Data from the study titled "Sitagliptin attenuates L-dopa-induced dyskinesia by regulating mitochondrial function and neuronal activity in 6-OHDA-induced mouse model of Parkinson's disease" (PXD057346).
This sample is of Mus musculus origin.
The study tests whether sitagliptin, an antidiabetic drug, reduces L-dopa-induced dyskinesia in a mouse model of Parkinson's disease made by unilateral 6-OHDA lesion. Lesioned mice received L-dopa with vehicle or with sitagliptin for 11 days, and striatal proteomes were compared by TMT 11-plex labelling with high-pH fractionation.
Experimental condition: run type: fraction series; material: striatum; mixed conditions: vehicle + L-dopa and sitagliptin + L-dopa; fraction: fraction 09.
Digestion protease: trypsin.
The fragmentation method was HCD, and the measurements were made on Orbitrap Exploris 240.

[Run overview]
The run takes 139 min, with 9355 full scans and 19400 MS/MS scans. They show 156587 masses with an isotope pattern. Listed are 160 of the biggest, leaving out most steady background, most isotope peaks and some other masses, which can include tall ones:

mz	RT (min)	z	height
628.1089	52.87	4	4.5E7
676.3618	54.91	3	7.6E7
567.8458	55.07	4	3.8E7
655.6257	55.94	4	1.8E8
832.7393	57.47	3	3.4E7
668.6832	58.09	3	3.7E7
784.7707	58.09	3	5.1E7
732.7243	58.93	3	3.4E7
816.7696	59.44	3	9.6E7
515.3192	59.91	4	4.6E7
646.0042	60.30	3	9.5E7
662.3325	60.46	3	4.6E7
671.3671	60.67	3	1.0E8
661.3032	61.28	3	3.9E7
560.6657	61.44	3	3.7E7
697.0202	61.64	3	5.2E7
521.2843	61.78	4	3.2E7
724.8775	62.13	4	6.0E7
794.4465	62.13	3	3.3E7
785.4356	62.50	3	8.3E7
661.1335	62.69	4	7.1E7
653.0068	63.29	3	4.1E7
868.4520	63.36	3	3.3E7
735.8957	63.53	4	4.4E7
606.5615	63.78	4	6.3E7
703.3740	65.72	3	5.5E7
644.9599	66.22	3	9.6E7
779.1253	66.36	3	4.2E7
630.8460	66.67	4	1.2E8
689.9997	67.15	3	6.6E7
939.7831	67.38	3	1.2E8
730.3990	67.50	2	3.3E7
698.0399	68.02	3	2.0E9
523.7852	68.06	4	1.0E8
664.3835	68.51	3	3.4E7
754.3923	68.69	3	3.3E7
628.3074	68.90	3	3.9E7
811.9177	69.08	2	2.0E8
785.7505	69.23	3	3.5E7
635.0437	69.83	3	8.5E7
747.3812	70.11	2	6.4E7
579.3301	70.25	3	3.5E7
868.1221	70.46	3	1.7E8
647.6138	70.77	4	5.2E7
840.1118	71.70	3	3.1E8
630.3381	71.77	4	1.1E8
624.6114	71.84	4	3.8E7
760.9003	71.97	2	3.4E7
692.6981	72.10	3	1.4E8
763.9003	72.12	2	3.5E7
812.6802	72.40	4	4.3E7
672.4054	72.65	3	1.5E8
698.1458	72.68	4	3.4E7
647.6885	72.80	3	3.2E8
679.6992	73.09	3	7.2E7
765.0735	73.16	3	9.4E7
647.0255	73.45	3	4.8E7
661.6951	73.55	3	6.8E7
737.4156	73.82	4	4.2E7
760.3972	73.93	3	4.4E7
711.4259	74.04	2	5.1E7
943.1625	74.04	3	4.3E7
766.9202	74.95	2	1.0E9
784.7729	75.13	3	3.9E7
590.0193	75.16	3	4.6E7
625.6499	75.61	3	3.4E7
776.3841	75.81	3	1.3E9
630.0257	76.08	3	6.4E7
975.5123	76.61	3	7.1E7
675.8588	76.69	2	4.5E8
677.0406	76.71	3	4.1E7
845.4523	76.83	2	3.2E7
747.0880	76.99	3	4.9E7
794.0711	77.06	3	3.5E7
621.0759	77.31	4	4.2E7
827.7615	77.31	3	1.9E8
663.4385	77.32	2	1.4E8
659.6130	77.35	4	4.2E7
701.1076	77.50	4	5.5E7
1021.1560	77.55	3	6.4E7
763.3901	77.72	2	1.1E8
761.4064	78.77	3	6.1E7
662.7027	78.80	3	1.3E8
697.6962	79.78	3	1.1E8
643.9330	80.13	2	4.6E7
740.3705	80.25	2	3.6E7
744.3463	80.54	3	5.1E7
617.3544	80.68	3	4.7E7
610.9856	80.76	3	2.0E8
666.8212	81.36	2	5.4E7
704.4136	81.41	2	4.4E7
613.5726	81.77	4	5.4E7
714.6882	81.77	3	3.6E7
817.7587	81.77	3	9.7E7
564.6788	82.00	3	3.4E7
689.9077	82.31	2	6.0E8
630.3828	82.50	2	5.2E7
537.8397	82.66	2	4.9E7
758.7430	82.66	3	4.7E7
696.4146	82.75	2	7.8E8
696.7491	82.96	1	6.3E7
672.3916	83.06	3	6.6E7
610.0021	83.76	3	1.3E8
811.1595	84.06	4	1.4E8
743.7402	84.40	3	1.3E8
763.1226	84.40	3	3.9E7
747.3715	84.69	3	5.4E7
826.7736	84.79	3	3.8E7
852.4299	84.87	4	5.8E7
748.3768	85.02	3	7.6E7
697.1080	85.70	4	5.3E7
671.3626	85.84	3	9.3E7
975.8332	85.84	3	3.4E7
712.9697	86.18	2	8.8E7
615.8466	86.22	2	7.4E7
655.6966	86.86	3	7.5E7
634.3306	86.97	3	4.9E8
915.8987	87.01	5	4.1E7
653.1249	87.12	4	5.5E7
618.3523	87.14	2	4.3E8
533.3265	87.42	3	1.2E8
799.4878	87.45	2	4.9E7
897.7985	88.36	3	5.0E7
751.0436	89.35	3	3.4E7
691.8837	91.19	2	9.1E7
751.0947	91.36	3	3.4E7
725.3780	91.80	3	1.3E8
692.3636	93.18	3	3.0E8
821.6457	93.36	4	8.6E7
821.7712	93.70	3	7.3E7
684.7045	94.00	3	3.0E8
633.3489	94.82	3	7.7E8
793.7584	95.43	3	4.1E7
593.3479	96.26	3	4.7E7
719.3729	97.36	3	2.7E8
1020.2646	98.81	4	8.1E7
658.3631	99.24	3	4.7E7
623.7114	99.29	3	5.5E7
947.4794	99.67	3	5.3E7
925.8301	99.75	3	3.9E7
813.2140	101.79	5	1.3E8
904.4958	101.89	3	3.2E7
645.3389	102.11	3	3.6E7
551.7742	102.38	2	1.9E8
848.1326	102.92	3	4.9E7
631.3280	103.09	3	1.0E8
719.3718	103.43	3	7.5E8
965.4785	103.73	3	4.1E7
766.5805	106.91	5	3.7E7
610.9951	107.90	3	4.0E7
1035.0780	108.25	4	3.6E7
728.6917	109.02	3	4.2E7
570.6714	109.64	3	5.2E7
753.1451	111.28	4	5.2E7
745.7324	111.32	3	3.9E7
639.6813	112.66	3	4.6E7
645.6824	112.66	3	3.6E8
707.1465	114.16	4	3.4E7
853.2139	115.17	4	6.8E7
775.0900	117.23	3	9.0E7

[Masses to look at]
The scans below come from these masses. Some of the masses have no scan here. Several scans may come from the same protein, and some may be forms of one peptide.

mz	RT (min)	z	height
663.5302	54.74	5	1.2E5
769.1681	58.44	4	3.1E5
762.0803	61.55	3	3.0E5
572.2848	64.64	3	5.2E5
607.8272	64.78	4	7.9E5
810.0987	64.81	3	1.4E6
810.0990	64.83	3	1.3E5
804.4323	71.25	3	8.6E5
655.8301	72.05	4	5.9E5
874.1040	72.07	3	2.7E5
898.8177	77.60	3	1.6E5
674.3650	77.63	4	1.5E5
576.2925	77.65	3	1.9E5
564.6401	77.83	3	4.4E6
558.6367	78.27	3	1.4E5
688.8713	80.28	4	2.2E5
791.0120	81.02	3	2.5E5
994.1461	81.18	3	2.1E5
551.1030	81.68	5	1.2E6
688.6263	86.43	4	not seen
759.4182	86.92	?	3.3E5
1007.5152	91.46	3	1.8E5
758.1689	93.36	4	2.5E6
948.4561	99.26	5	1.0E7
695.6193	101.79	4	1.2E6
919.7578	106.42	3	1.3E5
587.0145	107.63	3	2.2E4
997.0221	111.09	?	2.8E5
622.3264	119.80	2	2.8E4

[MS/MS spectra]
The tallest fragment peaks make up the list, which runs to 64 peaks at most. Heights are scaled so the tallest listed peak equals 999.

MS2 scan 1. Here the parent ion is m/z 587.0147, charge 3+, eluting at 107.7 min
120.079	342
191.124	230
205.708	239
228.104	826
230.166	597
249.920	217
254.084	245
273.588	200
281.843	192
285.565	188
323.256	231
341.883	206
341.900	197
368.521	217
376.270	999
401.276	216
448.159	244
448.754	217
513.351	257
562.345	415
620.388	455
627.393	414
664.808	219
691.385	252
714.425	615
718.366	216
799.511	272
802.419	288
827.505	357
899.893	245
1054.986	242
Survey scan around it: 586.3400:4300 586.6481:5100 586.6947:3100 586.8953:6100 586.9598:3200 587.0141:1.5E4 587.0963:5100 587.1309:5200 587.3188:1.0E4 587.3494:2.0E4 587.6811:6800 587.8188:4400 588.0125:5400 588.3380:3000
Labelled peaks:
y1 +K(+229.16) 376.270
y2 +W 562.345
y3 +E 691.385
b3 +(+229.16)-GII 513.351
b4 +N 627.393
b5 +S 714.425
b6 +L 827.505
y4-NH3 802.419
a6 799.511
cleaved tag 230.166
Best match: (+229.16)-GIINSLLQEWK(+229.16), probability 0.99

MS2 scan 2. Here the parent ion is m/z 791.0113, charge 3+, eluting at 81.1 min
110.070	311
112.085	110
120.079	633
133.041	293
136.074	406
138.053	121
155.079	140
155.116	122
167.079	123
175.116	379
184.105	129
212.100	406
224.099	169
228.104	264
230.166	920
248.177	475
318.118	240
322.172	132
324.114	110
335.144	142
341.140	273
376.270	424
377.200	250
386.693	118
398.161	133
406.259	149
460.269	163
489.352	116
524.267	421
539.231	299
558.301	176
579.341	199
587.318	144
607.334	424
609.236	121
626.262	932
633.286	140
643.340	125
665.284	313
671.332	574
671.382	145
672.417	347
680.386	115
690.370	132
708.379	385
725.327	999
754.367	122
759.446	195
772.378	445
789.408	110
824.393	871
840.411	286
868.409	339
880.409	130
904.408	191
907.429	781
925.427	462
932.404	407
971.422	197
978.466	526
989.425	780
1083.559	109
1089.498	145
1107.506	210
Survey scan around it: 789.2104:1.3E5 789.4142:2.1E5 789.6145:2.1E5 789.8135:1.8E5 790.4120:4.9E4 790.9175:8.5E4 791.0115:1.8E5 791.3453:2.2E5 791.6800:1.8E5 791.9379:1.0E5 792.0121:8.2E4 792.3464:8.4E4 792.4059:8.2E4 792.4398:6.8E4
Labelled peaks:
y1 +R 175.116
y2 +C(+57.02) 335.144
y4 +GF 539.231
y5 +S 626.262
y6 +V 725.327
y7 +V 824.393
b1 +(+229.16)-M(+15.99) 377.200
b2 +F 524.267
b3 +F 671.332
b4 +T 772.378
b5 +C(+57.02) 932.404
b6 +G 989.425
y2-NH3 318.118
y5-NH3 609.236
y8-CH4SO 907.429
y9-CH4SO 978.466
y10-CH4SO 1107.506
b2-CH4SO 460.269
b3-CH4SO 607.334
b4-CH4SO 708.379
b4-H2O 754.367
b5-CH4SO 868.409
b6-CH4SO 925.427
b6-H2O 971.422
a3 643.340
a5 904.408
internal-GP 155.079
internal-PN-CO 184.105
internal-PN 212.100
internal-PNE 341.140
internal-GPNE 398.161
R-NH3 immonium 112.085
F immonium 120.079
C(cam) immonium 133.041
cleaved tag 230.166
Best match: (+229.16)-M(+15.99)FFTC(+57.02)GPNEAM(+15.99)VVSGFC(+57.02)R, probability 0.99

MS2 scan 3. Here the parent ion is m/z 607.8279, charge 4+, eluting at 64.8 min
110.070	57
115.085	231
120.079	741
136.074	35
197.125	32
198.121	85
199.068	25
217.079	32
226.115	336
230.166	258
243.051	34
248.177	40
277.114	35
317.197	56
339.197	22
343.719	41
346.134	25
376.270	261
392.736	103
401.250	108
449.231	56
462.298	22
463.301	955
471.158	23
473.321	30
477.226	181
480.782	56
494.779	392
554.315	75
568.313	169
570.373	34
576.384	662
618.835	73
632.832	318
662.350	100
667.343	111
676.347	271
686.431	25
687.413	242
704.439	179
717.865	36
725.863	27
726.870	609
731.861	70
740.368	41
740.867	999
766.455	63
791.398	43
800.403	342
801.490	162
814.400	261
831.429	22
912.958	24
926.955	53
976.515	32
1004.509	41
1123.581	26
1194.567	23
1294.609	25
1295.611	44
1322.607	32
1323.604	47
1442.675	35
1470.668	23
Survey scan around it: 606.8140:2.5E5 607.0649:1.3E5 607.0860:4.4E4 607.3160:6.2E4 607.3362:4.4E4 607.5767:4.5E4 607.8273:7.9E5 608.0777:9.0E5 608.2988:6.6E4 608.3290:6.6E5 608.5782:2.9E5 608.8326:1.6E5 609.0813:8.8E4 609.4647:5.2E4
Labelled peaks:
y1 +K(+229.16) 376.270
y2 +S 463.301
y3 +I 576.384
y4 +Q 704.439
y5 +P 801.490
y5²⁺ 401.250
b1 +(+229.16)-S 317.197
b2 +C(+57.02) 477.226
b5²⁺ +PGK(+229.16) 494.779
b6²⁺ +F 568.313
b7²⁺ +E 632.832
b8²⁺ +S 676.347
b9²⁺ +E 740.867
b10²⁺ +F 814.400
b12²⁺ +PQ 926.955
y4-H2O 686.431
y4-NH3 687.413
y4-H2O²⁺ 343.719
y5-NH3²⁺ 392.736
b8-H2O²⁺ 667.343
b9-H2O²⁺ 731.861
a2 449.231
internal-PQ-CO 198.121
internal-ES-H2O 199.068
internal-ES 217.079
internal-PQ 226.115
internal-FE 277.114
internal-PQI 339.197
F immonium 120.079
cleaved tag 230.166
Best match: (+229.16)-SC(+57.02)PGK(+229.16)FESEFPQISK(+229.16), probability 0.99

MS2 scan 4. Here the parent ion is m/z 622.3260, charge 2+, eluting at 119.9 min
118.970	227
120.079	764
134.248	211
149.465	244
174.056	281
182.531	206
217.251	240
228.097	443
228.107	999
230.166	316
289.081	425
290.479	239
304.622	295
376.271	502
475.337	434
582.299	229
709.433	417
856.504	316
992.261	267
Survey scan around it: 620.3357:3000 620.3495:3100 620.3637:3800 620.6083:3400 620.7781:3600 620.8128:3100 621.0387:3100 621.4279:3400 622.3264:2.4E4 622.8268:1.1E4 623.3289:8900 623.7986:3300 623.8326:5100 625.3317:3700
Labelled peaks:
y1 +K(+229.16) 376.271
y2 +V 475.337
y4 +SF 709.433
y5 +F 856.504
b1 +(+42.01)-M 174.056
b2 +D 289.081
F immonium 120.079
cleaved tag 230.166
Best match: (+42.01)-MDVFSFVK(+229.16), probability 0.99

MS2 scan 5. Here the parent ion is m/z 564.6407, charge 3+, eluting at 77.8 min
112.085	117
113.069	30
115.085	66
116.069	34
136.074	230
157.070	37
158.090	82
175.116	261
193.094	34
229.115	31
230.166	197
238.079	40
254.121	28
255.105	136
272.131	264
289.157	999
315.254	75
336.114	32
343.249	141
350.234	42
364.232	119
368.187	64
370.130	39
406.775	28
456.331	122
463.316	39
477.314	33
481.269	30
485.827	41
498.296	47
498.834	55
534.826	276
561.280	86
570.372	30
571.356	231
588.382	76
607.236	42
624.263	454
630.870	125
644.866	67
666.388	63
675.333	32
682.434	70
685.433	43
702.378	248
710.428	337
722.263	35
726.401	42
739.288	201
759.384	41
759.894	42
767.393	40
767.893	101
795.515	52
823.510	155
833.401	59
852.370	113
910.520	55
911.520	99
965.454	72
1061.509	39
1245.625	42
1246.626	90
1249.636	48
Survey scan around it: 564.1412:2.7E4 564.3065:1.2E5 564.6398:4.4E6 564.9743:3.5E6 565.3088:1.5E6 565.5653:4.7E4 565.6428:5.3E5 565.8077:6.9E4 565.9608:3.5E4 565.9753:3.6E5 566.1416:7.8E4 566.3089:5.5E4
Labelled peaks:
y1 +R 175.116
y2 +N 289.157
y5 +GYD 624.263
y6 +D 739.288
y7 +L 852.370
y8 +L 965.454
y9²⁺ +R 561.280
y11²⁺ +LD 675.333
b1 +(+229.16)-I 343.249
b2 +L 456.331
b3 +D 571.356
b4²⁺ +R 364.232
b6²⁺ +LL 477.314
b7²⁺ +D 534.826
b9²⁺ +GY 644.866
b10²⁺ +D 702.378
y1-NH3 158.090
y2-NH3 272.131
y5-NH3 607.236
y6-NH3 722.263
b4-NH3 710.428
b5-NH3 823.510
a1 315.254
internal-LD 229.115
internal-DGY 336.114
internal-LDRL 498.296
R-NH3 immonium 112.085
Y immonium 136.074
cleaved tag 230.166
Best match: (+229.16)-ILDRLLDGYDNR, probability 0.99

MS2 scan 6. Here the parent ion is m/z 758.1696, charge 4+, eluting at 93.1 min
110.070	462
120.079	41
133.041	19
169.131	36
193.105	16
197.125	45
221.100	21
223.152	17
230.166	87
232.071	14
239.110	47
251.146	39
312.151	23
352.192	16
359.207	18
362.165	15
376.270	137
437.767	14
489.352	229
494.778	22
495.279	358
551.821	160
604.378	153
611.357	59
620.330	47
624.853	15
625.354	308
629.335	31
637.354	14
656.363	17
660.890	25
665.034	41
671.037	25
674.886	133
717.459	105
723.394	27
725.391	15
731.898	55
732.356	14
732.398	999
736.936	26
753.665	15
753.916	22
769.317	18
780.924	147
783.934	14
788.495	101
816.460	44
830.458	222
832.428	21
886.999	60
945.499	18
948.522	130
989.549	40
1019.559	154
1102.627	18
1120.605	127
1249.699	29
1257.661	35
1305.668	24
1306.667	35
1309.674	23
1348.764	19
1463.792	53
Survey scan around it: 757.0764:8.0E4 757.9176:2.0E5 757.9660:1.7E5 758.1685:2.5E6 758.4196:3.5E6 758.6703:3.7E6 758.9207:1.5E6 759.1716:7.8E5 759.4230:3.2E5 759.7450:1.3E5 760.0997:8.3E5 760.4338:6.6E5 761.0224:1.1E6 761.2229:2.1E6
Labelled peaks:
y1 +K(+229.16) 376.270
y2 +I 489.352
y3 +D 604.378
y4 +L 717.459
y5 +A 788.495
y6 +C(+57.02) 948.522
y7 +A 1019.559
y8 +T 1120.605
y9 +H 1257.661
y9²⁺ 629.335
y12²⁺ +PVL 783.934
b1 +(+229.16)-E 359.207
b4²⁺ +SK(+229.16)A 437.767
b5 +D 989.549
b5²⁺ 495.279
b6 +I 1102.627
b6²⁺ 551.821
b7 +F 1249.699
b7²⁺ 625.354
b8 +V 1348.764
b8²⁺ 674.886
b9 +D 1463.792
b9²⁺ 732.398
b10²⁺ +P 780.924
b11²⁺ +V 830.458
b12²⁺ +L 886.999
b13³⁺ +H 637.354
b14³⁺ +T 671.037
y9-H2O²⁺ 620.330
b9-H2O²⁺ 723.394
precursor-H2O⁴⁺ 753.665
precursor-NH3⁴⁺ 753.916
internal-PV-CO 169.131
internal-PV 197.125
internal-HT-H2O 221.100
internal-LH-CO 223.152
internal-AC(+57.02) 232.071
internal-HT 239.110
internal-LH 251.146
internal-VDP 312.151
internal-LHT 352.192
internal-FVD 362.165
H immonium 110.070
F immonium 120.079
C(cam) immonium 133.041
cleaved tag 230.166
Best match: (+229.16)-ESK(+229.16)ADIFVDPVLHTAC(+57.02)ALDIK(+229.16), probability 0.99

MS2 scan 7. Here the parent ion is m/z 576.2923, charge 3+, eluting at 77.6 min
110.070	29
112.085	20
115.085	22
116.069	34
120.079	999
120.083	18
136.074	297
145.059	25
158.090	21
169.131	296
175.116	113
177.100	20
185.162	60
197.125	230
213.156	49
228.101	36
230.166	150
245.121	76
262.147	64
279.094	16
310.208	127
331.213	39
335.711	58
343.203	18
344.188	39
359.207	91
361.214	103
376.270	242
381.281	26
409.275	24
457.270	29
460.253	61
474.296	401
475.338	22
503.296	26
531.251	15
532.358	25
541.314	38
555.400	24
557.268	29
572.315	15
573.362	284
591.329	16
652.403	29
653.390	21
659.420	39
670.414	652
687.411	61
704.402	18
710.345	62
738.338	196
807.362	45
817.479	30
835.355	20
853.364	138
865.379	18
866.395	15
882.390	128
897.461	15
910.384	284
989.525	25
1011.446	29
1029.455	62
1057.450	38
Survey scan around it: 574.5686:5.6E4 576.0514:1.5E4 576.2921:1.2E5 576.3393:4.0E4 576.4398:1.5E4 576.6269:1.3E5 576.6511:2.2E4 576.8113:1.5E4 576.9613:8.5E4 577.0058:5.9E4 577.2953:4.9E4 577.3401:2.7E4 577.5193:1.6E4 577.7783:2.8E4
Labelled peaks:
y1 +R 175.116
y2 +S 262.147
y3 +V 361.214
y4 +L 474.296
y5 +V 573.362
y6 +P 670.414
y6²⁺ 335.711
y7 +F 817.479
y9 +N(+0.98)G 989.525
b1 +(+229.16)-E 359.207
b2 +T 460.253
b4 +DY 738.338
b5 +N(+0.98) 853.364
b6 +G 910.384
b7 +F 1057.450
y1-NH3 158.090
y2-NH3 245.121
y3-H2O 343.203
y3-NH3 344.188
y4-NH3 457.270
y6-H2O 652.403
y6-NH3 653.390
b3-H2O 557.268
b5-H2O 835.355
a1 331.213
a4 710.345
a6 882.390
a7 1029.455
internal-PV-CO 169.131
internal-VL-CO 185.162
internal-PV 197.125
internal-VL 213.156
internal-DY 279.094
internal-PVL 310.208
internal-PVLV 409.275
R-NH3 immonium 112.085
F immonium 120.079
Y immonium 136.074
cleaved tag 230.166
Best match: (+229.16)-ETDYN(+0.98)GFPVLVSR, probability 0.99

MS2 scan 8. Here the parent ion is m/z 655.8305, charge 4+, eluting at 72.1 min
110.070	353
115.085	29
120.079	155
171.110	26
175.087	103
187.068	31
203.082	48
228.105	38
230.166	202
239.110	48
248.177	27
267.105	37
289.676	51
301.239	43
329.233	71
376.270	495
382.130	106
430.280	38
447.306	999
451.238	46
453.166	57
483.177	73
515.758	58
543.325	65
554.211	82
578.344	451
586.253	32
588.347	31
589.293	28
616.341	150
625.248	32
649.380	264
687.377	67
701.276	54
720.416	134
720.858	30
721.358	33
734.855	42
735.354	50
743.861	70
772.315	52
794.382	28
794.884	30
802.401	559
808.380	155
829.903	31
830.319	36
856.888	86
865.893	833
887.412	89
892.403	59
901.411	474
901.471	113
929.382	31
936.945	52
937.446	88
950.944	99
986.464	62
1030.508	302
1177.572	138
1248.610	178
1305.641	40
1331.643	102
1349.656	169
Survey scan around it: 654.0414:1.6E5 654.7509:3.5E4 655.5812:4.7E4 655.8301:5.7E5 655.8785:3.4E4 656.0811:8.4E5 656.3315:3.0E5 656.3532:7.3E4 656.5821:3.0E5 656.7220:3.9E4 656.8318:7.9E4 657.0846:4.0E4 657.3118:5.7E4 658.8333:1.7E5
Labelled peaks:
y1 +K(+229.16) 376.270
y2 +A 447.306
y3 +M 578.344
y3²⁺ 289.676
y4 +A 649.380
y5 +A 720.416
b1 +(+229.16)-V 329.233
b2 +T 430.280
b4 +GE 616.341
b5 +A 687.377
b6 +D 802.401
b7 +V 901.471
b8 +E 1030.508
b9 +F 1177.572
b10 +A 1248.610
b11 +T 1349.656
b12²⁺ +H 743.861
b13²⁺ +E 808.380
b14²⁺ +D 865.893
b15²⁺ +A 901.411
b16²⁺ +V 950.944
b17²⁺ +A 986.464
b11-H2O 1331.643
b12-H2O²⁺ 734.855
b14-H2O²⁺ 856.888
b15-H2O²⁺ 892.403
a1 301.239
a4 588.347
internal-AV 171.110
internal-AM-CO 175.087
internal-GE 187.068
internal-AM 203.082
internal-TH 239.110
internal-HE 267.105
internal-HED 382.130
internal-HEDA 453.166
internal-THED 483.177
H immonium 110.070
F immonium 120.079
cleaved tag 230.166
b12-H2O²⁺ iso1 735.354
Best match: (+229.16)-VTGEADVEFATHEDAVAAMAK(+229.16), probability 0.99

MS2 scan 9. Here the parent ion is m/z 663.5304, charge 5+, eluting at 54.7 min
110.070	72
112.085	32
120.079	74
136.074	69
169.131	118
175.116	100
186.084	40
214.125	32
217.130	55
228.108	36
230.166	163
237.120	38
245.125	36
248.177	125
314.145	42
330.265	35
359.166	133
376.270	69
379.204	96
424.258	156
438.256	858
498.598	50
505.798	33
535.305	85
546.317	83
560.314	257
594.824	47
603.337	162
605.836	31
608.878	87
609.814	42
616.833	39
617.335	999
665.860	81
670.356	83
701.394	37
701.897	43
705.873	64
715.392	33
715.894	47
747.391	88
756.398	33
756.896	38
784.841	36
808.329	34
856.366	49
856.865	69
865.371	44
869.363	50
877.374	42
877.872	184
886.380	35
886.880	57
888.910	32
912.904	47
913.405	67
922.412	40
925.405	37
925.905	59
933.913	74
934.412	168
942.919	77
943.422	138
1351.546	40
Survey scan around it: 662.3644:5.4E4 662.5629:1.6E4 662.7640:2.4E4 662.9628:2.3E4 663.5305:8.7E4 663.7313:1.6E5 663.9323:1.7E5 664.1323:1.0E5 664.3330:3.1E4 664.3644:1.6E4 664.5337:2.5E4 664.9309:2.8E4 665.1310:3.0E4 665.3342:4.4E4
Labelled peaks:
y1 +R 175.116
y3 +GF 379.204
y4 +R 535.305
y14²⁺ 886.380
y15²⁺ +L 942.919
b4²⁺ 438.256
b6²⁺ +PF 560.314
b7²⁺ +N 617.335
b8²⁺ +P 665.860
b9²⁺ +V 715.392
y12-NH3²⁺ 784.841
y14-H2O²⁺ 877.374
y14-NH3²⁺ 877.872
y15-H2O²⁺ 933.913
y15-NH3²⁺ 934.412
internal-RG 214.125
internal-PF-CO 217.130
internal-PF 245.125
internal-PFN 359.166
R-NH3 immonium 112.085
F immonium 120.079
Y immonium 136.074
cleaved tag 230.166
b9²⁺ iso1 715.894
y14²⁺ iso1 886.880
y15²⁺ iso1 943.422
Best match: (+229.16)-AGC(+57.02)K(+229.16)PFNPVLGETYEC(+57.02)ERPDRGFR, probability 0.90

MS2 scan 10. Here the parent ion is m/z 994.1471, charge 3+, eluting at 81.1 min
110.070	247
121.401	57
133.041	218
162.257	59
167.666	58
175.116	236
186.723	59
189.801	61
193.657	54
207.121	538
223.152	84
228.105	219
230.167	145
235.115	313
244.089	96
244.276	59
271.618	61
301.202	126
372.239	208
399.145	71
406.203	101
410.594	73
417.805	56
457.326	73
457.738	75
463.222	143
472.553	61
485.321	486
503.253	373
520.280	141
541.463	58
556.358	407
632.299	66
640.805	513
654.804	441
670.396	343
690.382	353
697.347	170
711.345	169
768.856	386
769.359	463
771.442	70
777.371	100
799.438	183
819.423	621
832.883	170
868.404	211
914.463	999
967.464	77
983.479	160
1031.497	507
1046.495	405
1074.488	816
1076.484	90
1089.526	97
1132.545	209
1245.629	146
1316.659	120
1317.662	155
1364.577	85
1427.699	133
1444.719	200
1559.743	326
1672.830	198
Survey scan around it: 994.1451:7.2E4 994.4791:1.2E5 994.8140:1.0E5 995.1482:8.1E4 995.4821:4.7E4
Labelled peaks:
y1 +R 175.116
y4 +PFT 520.280
y6 +GL 690.382
y7 +E 819.423
y9 +PD 1031.497
y10 +T 1132.545
y11 +L 1245.629
y12 +A 1316.659
y13 +Q 1444.719
y14 +D 1559.743
y15 +I 1672.830
b1 +(+229.16)-A 301.202
b2 +A 372.239
b3 +L 485.321
b4 +A 556.358
b5 +N 670.396
b6 +E 799.438
b7 +D 914.463
b8 +C(+57.02) 1074.488
b10²⁺ +PH 654.804
b11²⁺ +I 711.345
b12²⁺ +D 768.856
b13²⁺ +Q 832.883
b14²⁺ +A 868.404
y3-NH3 406.203
y4-NH3 503.253
y13-NH3 1427.699
a3 457.326
a6 771.442
a8 1046.495
internal-PH-CO 207.121
internal-PH 235.115
internal-NE 244.089
internal-PDEG 399.145
internal-PHID 463.222
H immonium 110.070
C(cam) immonium 133.041
cleaved tag 230.167
b12²⁺ iso1 769.359
y12 iso1 1317.662
Best match: (+229.16)-AALANEDC(+57.02)PHIDQALTPDEGLPFTR, probability 0.99

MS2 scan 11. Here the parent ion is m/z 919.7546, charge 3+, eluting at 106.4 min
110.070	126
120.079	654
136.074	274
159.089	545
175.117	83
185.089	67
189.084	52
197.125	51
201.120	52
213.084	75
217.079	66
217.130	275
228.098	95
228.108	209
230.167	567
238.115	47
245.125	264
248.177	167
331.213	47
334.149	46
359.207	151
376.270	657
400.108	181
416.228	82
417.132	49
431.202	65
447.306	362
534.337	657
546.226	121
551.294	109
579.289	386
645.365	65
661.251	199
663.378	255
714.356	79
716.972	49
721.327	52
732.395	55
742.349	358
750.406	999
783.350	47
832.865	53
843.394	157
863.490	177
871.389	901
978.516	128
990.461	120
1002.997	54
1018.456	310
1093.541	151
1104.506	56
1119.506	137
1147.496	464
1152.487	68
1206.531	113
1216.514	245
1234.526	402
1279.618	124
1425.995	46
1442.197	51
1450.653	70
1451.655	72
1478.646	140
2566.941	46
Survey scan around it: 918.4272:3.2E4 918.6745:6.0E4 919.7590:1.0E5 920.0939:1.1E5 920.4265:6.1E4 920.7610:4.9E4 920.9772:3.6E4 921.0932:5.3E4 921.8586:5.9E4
Labelled peaks:
y1 +K(+229.16) 376.270
y2 +A 447.306
y3 +S 534.337
y4 +E 663.378
y5 +S 750.406
y6 +I 863.490
y7 +D 978.516
y8 +D 1093.541
y9 +W 1279.618
b1 +(+229.16)-E 359.207
b2 +G 416.228
b3 +Y 579.289
b4 +Y 742.349
b5 +E 871.389
b6 +F 1018.456
b7 +E 1147.496
b8 +S 1234.526
b10 +PF 1478.646
y4-H2O 645.365
y5-H2O 732.395
b8-H2O 1216.514
a1 331.213
a3 551.294
a4 714.356
a5 843.394
a6 990.461
a7 1119.506
a8 1206.531
a10 1450.653
internal-SP 185.089
internal-ES-CO 189.084
internal-IS 201.120
internal-ES 217.079
internal-PF-CO 217.130
internal-PF 245.125
internal-FW 334.149
internal-WDD 417.132
internal-PFW 431.202
internal-PFWD 546.226
internal-PFWDD 661.251
F immonium 120.079
Y immonium 136.074
W immonium 159.089
cleaved tag 230.167
a10 iso1 1451.655
Best match: (+229.16)-EGYYEFESPFWDDISESAK(+229.16), probability 0.99

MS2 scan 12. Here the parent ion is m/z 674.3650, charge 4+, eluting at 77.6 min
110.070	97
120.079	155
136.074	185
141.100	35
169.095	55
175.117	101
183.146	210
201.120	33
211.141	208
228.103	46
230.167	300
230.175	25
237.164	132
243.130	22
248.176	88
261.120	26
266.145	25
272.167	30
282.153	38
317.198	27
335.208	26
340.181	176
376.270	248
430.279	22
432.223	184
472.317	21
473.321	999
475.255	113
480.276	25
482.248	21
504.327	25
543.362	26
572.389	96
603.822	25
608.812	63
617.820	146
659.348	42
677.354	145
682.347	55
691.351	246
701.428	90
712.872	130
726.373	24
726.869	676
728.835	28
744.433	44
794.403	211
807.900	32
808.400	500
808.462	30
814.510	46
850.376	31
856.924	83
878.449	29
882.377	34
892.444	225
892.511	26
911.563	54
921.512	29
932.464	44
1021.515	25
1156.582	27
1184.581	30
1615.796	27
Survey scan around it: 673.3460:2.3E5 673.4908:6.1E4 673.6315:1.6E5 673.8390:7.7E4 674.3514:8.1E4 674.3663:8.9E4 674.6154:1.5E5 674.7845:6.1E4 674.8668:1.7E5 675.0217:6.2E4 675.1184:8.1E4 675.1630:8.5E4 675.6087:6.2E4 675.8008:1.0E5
Labelled peaks:
y1 +K(+229.16) 376.270
y2 +P 473.321
y2²⁺ 237.164
y3 +V 572.389
y4 +E 701.428
y5 +L 814.510
y6 +P 911.563
b1 +(+229.16)-S 317.198
b2 +N(+0.98) 432.223
b4²⁺ +C(+57.02)K(+229.16) 475.255
b7²⁺ +PST 617.820
b8²⁺ +F 691.351
b9²⁺ +A 726.869
b10 +Y 1615.796
b10²⁺ 808.400
b11²⁺ +P 856.924
b12²⁺ +A 892.444
b7-H2O²⁺ 608.812
b8-H2O²⁺ 682.347
b13-NH3²⁺ 932.464
internal-PA-CO 141.100
internal-PA 169.095
internal-PL-CO 183.146
internal-PL 211.141
internal-LE 243.130
internal-YP 261.120
internal-PAP 266.145
internal-PLE 340.181
F immonium 120.079
Y immonium 136.074
cleaved tag 230.167
Best match: (+229.16)-SN(+0.98)C(+57.02)K(+229.16)PSTFAYPAPLEVPK(+229.16), probability 0.99

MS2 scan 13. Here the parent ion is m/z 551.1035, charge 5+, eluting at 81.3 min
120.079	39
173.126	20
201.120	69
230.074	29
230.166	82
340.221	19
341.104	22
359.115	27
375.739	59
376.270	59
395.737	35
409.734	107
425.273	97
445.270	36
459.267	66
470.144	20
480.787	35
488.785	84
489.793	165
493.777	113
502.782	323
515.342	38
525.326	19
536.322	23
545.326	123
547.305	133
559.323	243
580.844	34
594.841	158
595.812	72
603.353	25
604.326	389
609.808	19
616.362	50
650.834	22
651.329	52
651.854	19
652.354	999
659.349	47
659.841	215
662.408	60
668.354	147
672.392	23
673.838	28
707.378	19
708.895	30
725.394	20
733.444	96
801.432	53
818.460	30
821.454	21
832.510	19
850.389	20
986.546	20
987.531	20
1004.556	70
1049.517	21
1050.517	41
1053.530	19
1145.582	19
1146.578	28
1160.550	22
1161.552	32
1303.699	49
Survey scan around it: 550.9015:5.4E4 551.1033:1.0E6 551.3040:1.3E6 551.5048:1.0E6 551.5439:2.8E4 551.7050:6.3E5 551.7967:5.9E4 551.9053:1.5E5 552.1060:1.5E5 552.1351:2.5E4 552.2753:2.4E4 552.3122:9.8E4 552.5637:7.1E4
Labelled peaks:
y1 +K(+229.16) 376.270
y3²⁺ +FR 340.221
y4²⁺ +A 375.739
y5²⁺ +V 425.273
y6²⁺ +E 489.793
y7²⁺ +D 547.305
y8²⁺ +N 604.326
y9²⁺ +Q 668.354
b5 818.460
b5²⁺ 409.734
b6²⁺ +V 459.267
b7 +S 1004.556
b7²⁺ 502.782
b8²⁺ +L 559.323
b9²⁺ +A 594.841
b10 +D 1303.699
b10²⁺ 652.354
b11²⁺ +L 708.895
y2-NH3 515.342
y3-NH3 662.408
y4-NH3 733.444
y5-NH3 832.510
y6-H2O²⁺ 480.787
y8-NH3²⁺ 595.812
y9-H2O²⁺ 659.349
y9-NH3²⁺ 659.841
b3-NH3 525.326
b4-NH3 672.392
b5-NH3 801.432
b7-H2O 986.546
b7-NH3 987.531
b7-H2O²⁺ 493.777
internal-SL-CO 173.126
internal-SL 201.120
internal-ND 230.074
internal-NDE-H2O 341.104
internal-NDE 359.115
F immonium 120.079
cleaved tag 230.166
Best match: (+229.16)-GRVFEVSLADLQNDEVAFRK(+229.16), probability 0.99

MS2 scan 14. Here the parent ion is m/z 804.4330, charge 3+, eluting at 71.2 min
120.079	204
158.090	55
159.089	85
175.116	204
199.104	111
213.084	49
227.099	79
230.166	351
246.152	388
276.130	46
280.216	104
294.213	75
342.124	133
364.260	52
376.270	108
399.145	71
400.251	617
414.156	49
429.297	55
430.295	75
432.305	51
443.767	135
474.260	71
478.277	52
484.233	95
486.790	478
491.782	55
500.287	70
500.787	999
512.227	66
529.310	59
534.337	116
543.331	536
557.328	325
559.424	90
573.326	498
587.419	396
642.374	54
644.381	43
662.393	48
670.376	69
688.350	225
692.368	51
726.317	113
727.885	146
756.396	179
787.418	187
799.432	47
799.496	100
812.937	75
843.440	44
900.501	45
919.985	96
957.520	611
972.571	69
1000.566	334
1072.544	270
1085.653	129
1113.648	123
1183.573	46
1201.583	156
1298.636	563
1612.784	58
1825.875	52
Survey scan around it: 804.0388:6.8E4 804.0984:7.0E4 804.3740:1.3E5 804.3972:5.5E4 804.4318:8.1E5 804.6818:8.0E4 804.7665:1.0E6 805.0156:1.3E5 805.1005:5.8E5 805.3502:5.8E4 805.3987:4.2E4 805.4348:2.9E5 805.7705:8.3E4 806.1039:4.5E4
Labelled peaks:
y1 +R 175.116
y2 +A 246.152
y4 +VE 474.260
y5 +V 573.326
y6 +D 688.350
y7 +V 787.418
y8 +L 900.501
y9 +G 957.520
y10 +D 1072.544
y11 +E 1201.583
y12 +P 1298.636
y15 +SNL 1612.784
b1 +(+229.16)-K(+229.16) 587.419
b1²⁺ 294.213
b3 +PD 799.496
b3²⁺ 400.251
b4²⁺ +S 443.767
b5 +N 1000.566
b5²⁺ 500.787
b6 +L 1113.648
b6²⁺ 557.328
b8²⁺ +PE 670.376
b9²⁺ +D 727.885
b10²⁺ +G 756.396
b11²⁺ +L 812.937
b13²⁺ +VD 919.985
y1-NH3 158.090
y11-H2O 1183.573
b5-H2O²⁺ 491.782
a1 559.424
a5 972.571
a6 1085.653
internal-PE-CO 199.104
internal-PD 213.084
internal-PE 227.099
internal-PED 342.124
internal-PEDG 399.145
internal-PDSN 414.156
internal-PEDGL 512.227
cleaved tag 230.166
Best match: (+229.16)-K(+229.16)PDSNLPEDGLVDVVEAR, probability 0.99

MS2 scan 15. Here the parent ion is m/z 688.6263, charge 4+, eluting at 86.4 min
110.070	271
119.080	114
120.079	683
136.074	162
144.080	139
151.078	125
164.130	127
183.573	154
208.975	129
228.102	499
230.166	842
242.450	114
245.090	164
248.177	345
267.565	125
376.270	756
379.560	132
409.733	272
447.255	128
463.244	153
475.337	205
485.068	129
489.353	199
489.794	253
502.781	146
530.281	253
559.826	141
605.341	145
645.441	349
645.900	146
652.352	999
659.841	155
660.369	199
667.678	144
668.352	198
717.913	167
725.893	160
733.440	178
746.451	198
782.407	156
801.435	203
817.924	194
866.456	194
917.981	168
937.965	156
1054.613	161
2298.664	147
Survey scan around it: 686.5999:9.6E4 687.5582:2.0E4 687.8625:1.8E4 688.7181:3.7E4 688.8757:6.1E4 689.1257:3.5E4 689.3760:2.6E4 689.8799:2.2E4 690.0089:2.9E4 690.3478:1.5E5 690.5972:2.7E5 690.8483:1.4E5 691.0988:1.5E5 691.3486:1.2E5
Same neutral mass as scan 13, at another charge, but 5 min later. The peaks in common include that scan's b5²⁺, b7²⁺, b10²⁺, y1, y6²⁺ and y9²⁺.
Labelled peaks:
y1 +K(+229.16) 376.270
y6²⁺ 489.794
y9²⁺ +QND 668.352
y11²⁺ +DL 782.407
y12²⁺ +A 817.924
y14²⁺ +SL 917.981
b5²⁺ 409.733
b7²⁺ +VS 502.781
b10²⁺ +LAD 652.352
y4-NH3 733.440
y9-NH3²⁺ 659.841
b5-NH3 801.435
F immonium 120.079
cleaved tag 230.166
Best match: (+229.16)-GRVFEVSLADLQNDEVAFRK(+229.16), probability 0.90

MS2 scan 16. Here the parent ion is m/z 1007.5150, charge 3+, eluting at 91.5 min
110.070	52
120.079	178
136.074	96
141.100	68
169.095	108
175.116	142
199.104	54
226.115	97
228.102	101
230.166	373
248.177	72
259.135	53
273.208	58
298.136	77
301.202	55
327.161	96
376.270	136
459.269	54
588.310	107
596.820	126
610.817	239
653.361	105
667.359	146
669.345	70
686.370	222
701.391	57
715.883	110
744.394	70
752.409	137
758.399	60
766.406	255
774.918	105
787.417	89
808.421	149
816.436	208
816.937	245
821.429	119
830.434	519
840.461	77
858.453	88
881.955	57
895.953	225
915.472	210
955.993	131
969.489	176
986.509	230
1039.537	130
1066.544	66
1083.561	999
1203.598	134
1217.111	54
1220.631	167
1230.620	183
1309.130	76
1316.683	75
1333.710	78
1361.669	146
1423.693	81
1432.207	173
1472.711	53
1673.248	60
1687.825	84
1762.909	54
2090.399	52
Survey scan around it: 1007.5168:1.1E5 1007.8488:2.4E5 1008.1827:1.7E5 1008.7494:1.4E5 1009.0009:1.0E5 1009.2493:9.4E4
Labelled peaks:
y1 +R 175.116
y6 686.370
y7 +T 787.417
y8 +A 858.453
y9 +G 915.472
y10 +A 986.509
y11 +P 1083.561
y12 +F 1230.620
y13 +M 1361.669
y16 +PTQ 1687.825
y22²⁺ 1217.111
b1 +(+229.16)-A 301.202
b3 +GT 459.269
b4 +E 588.310
b5 +I 701.391
b9 1220.631
b9²⁺ 610.817
b10 +L 1333.710
b10²⁺ 667.359
b11²⁺ +P 715.883
b12²⁺ +T 766.406
b13²⁺ +Q 830.434
b14²⁺ +M 895.953
b15²⁺ +F 969.489
y2-NH3 259.135
y6-NH3 669.345
y11-NH3 1066.544
b6-NH3 840.461
b9-NH3 1203.598
b10-NH3 1316.683
b13-H2O²⁺ 821.429
a1 273.208
internal-PA-CO 141.100
internal-PA 169.095
internal-PT 199.104
internal-PAG 226.115
internal-PAE 298.136
internal-PTQ 327.161
F immonium 120.079
cleaved tag 230.166
Best match: (+229.16)-AGTEIRFSELPTQMFPAGATPAEITR, probability 0.99

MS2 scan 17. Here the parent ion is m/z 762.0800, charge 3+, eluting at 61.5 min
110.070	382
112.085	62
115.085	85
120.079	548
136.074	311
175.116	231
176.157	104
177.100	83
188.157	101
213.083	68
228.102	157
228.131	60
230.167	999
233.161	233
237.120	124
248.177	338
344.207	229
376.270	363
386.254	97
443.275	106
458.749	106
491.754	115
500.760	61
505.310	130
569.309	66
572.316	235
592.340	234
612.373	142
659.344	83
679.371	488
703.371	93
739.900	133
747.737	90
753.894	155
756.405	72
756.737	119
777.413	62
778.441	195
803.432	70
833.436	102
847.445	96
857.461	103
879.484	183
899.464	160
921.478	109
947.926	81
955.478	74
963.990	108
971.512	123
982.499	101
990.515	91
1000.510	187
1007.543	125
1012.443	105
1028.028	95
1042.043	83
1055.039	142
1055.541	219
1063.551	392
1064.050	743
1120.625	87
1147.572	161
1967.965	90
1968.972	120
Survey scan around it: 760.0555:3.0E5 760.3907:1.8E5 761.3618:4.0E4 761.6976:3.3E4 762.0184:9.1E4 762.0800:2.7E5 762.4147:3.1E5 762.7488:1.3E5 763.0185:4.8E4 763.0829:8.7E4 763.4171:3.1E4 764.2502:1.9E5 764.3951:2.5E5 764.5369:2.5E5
Labelled peaks:
y1 +K(+229.16) 376.270
y2 +E 505.310
y3 +S 592.340
y4 +S 679.371
y5 +V 778.441
y6 +T 879.484
y7 +Q 1007.543
y8 +L 1120.625
y14²⁺ 921.478
b1 +(+229.16)-N 344.207
b2 +V 443.275
b3 +E 572.316
b4 +S 659.344
b6²⁺ +TR 458.749
b10²⁺ 703.371
b11²⁺ +T 753.894
b12²⁺ +V 803.432
y7-NH3 990.515
b6-NH3 899.464
b7-NH3 1000.510
b7-NH3²⁺ 500.760
b8-NH3 1147.572
precursor-NH3³⁺ 756.405
R-NH3 immonium 112.085
F immonium 120.079
cleaved tag 230.167
precursor-NH3³⁺ iso1 756.737
Best match: (+229.16)-NVESTRTFLQTVSSEK(+229.16), probability 0.99

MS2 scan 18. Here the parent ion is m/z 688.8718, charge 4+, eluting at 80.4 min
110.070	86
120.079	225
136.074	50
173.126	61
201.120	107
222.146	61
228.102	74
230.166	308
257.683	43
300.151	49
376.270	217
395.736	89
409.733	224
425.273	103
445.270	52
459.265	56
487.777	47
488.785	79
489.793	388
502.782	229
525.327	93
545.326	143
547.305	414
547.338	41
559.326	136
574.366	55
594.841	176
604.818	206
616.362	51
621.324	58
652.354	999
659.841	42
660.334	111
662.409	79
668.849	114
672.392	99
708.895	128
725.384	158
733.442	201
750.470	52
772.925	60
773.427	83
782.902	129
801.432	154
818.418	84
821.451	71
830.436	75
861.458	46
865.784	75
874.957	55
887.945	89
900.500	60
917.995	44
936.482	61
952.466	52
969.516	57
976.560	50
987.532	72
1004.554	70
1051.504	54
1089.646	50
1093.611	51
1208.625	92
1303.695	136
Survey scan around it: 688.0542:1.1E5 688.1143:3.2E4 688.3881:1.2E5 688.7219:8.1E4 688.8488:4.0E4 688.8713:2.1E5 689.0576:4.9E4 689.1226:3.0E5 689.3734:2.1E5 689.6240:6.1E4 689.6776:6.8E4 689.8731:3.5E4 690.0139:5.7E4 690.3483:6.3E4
Against scan 13, the neutral mass is about 0.98 Da heavier. Recurring here: scan 13's b9²⁺, b10, b10²⁺, b11²⁺, y1, y5²⁺, y6²⁺ and y7²⁺. Shifted by that mass, divided by the ion's charge: scan 13's y8²⁺ to 604.818, y9²⁺ to 668.849.
Labelled peaks:
y1 +K(+229.16) 376.270
y4 +AFR 750.470
y5²⁺ +V 425.273
y6²⁺ +E 489.793
y7 +D 1093.611
y7²⁺ 547.305
y8 +N(+0.98) 1208.625
y8²⁺ 604.818
y9²⁺ +Q 668.849
y10²⁺ +L 725.384
y11²⁺ +D 782.902
y12²⁺ +A 818.418
y13²⁺ +L 874.957
b2²⁺ +(+229.16)-GR 222.146
b5²⁺ +VFE 409.733
b6²⁺ +V 459.265
b7 +S 1004.554
b7²⁺ 502.782
b8²⁺ +L 559.326
b9²⁺ +A 594.841
b10 +D 1303.695
b10²⁺ 652.354
b11²⁺ +L 708.895
b12²⁺ +Q 772.925
b13²⁺ +N(+0.98) 830.436
b14²⁺ +D 887.945
b15²⁺ +E 952.466
y3-NH3 662.409
y4-NH3 733.442
y9-H2O²⁺ 659.841
y9-NH3²⁺ 660.334
b3-NH3 525.327
b4-NH3 672.392
b5-NH3 801.432
b6-NH3 900.500
b7-NH3 987.532
a7 976.560
internal-SL-CO 173.126
internal-SL 201.120
internal-LAD 300.151
F immonium 120.079
cleaved tag 230.166
b12²⁺ iso1 773.427
Best match: (+229.16)-GRVFEVSLADLQN(+0.98)DEVAFRK(+229.16), probability 0.99

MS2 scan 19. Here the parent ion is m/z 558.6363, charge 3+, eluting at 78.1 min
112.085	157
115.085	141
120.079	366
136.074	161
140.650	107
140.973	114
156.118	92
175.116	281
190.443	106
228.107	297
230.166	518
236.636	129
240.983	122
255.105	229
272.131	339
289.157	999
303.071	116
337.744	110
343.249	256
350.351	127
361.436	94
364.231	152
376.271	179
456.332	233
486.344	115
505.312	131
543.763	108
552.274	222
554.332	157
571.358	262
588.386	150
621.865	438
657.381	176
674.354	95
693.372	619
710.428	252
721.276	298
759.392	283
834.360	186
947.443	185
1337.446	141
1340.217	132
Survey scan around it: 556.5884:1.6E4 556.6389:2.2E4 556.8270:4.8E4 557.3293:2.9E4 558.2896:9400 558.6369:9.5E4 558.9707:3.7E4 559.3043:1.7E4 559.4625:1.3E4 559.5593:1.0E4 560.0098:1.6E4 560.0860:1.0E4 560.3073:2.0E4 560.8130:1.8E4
Against scan 5, this peptide measures about 18.01 Da lighter. Recurring here: that scan's b1, b2, b3, b4²⁺, y1 and y2. Moved by the same mass, divided by the ion's charge: that scan's b10²⁺ to 693.372, y6 to 721.276, y7 to 834.360, y8 to 947.443, y9²⁺ to 552.274.
Labelled peaks:
y1 +R 175.116
y2 +N 289.157
y6 721.276
y7 +L 834.360
y8 +L 947.443
y9²⁺ +R 552.274
b1 +(+229.16)-I 343.249
b2 +L 456.332
b3 +D 571.358
b4²⁺ +R 364.231
b8²⁺ 554.332
b10²⁺ +YD 693.372
y2-NH3 272.131
y9-NH3²⁺ 543.763
b4-NH3 710.428
R-NH3 immonium 112.085
Y immonium 136.074
cleaved tag 230.166
Best match: (+229.16)-ILDRLLD(-18.01)GYDNR, probability 0.75; (+229.16)-ILDRLLDGYD(-18.01)NR, probability 0.15; other, probability 0.10

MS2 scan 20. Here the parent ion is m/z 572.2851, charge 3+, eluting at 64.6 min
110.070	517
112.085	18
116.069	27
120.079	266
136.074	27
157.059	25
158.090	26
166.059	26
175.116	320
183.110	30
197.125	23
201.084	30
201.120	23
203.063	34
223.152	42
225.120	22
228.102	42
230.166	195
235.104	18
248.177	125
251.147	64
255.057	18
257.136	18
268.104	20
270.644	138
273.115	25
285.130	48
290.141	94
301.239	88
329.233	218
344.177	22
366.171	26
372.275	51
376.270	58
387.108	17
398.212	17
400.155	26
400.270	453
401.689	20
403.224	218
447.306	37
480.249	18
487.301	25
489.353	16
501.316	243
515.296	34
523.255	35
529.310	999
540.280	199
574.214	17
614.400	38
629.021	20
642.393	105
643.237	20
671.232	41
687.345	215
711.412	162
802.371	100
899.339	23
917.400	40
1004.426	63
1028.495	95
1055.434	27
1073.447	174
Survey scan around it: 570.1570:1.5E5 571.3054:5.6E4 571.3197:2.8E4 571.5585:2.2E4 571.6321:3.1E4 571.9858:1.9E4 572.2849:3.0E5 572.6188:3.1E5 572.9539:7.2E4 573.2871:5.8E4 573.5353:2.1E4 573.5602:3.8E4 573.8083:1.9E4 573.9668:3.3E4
Labelled peaks:
y1 +R 175.116
y2 +D 290.141
y3 +L 403.224
y4 +H 540.280
y4²⁺ 270.644
y5 +F 687.345
y5²⁺ 344.177
y6 +D 802.371
y6²⁺ 401.689
y7 +D 917.400
y8 +S 1004.426
y9 +S(-18.01) 1073.447
b1 +(+229.16)-V 329.233
b2 +A 400.270
b3 +E 529.310
b4 +L 642.393
b5 +S(-18.01) 711.412
b8 +SDD 1028.495
y1-NH3 158.090
y2-NH3 273.115
y4-NH3 523.255
y9-H2O 1055.434
a1 301.239
a2 372.275
a3 501.316
a4 614.400
internal-S(-18.01)S 157.059
internal-LS(-18.01) 183.110
internal-AE 201.084
internal-SD 203.063
internal-HL-CO 223.152
internal-HL 251.147
internal-FH-CO 257.136
internal-FH 285.130
internal-HLD 366.171
internal-S(-18.01)SDD 387.108
internal-FHL 398.212
internal-DFH 400.155
H immonium 110.070
R-NH3 immonium 112.085
F immonium 120.079
cleaved tag 230.166
Best match: (+229.16)-VAELS(-18.01)SDDFHLDR, probability 0.90

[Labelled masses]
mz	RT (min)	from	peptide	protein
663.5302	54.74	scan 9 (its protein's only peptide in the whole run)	(+229.16)-AGC(+57.02)K(+229.16)PFNPVLGETYEC(+57.02)ERPDRGFR	Osbpl7 (rests on one peptide)
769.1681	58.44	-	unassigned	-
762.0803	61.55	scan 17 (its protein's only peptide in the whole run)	(+229.16)-NVESTRTFLQTVSSEK(+229.16)	Mrpl53 (rests on one peptide)
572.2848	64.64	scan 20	(+229.16)-VAELS(-18.01)SDDFHLDR	Glg1
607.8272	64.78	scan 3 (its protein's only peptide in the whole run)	(+229.16)-SC(+57.02)PGK(+229.16)FESEFPQISK(+229.16)	Hrg (rests on one peptide)
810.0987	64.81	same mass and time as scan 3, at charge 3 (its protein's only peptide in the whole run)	(+229.16)-SC(+57.02)PGK(+229.16)FESEFPQISK(+229.16)	Hrg (rests on one peptide)
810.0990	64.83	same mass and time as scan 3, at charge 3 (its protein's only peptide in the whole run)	(+229.16)-SC(+57.02)PGK(+229.16)FESEFPQISK(+229.16)	Hrg (rests on one peptide)
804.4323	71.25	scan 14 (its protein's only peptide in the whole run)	(+229.16)-K(+229.16)PDSNLPEDGLVDVVEAR	UPF0489 protein C5orf22 homolog (Q8BGC1) (rests on one peptide)
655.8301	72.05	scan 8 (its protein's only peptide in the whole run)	(+229.16)-VTGEADVEFATHEDAVAAMAK(+229.16)	Hnrnph2 (rests on one peptide)
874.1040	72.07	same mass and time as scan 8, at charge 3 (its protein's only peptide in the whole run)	(+229.16)-VTGEADVEFATHEDAVAAMAK(+229.16)	Hnrnph2 (rests on one peptide)
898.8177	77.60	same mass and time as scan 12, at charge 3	(+229.16)-SN(+0.98)C(+57.02)K(+229.16)PSTFAYPAPLEVPK(+229.16)	Psmd1
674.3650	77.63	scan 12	(+229.16)-SN(+0.98)C(+57.02)K(+229.16)PSTFAYPAPLEVPK(+229.16)	Psmd1
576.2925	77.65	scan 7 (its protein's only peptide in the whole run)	(+229.16)-ETDYN(+0.98)GFPVLVSR	Clcn4 (rests on one peptide)
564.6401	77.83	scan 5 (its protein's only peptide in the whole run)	(+229.16)-ILDRLLDGYDNR	Gabra1 (or a close relative) (rests on one peptide)
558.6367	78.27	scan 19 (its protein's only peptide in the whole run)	(+229.16)-ILDRLLD(-18.01)GYDNR (site uncertain)	Gabra1 (or a close relative) (rests on one peptide)
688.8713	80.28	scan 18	(+229.16)-GRVFEVSLADLQN(+0.98)DEVAFRK(+229.16)	Rps3a
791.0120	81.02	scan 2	(+229.16)-M(+15.99)FFTC(+57.02)GPNEAM(+15.99)VVSGFC(+57.02)R	Flot1
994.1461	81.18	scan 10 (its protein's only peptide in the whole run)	(+229.16)-AALANEDC(+57.02)PHIDQALTPDEGLPFTR	Kcnc1 (rests on one peptide)
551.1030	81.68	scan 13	(+229.16)-GRVFEVSLADLQNDEVAFRK(+229.16)	Rps3a
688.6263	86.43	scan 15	(+229.16)-GRVFEVSLADLQNDEVAFRK(+229.16)	Rps3a
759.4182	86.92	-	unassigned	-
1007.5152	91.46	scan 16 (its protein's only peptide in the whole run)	(+229.16)-AGTEIRFSELPTQMFPAGATPAEITR	Aar2 (rests on one peptide)
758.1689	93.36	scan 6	(+229.16)-ESK(+229.16)ADIFVDPVLHTAC(+57.02)ALDIK(+229.16)	Glg1
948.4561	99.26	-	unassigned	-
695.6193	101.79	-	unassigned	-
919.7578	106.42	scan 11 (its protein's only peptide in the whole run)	(+229.16)-EGYYEFESPFWDDISESAK(+229.16)	Camk1g (rests on one peptide)
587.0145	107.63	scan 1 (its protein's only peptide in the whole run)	(+229.16)-GIINSLLQEWK(+229.16)	Hectd2 (rests on one peptide)
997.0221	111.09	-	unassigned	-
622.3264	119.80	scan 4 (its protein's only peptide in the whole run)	(+42.01)-MDVFSFVK(+229.16)	Frmpd4 (rests on one peptide)

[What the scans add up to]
- Scans 6 and 20: 2 peptides of Golgi apparatus protein 1 (Glg1, Q61543). These scans cover residues 294-306 and 1052-1072 of its 1175 residues.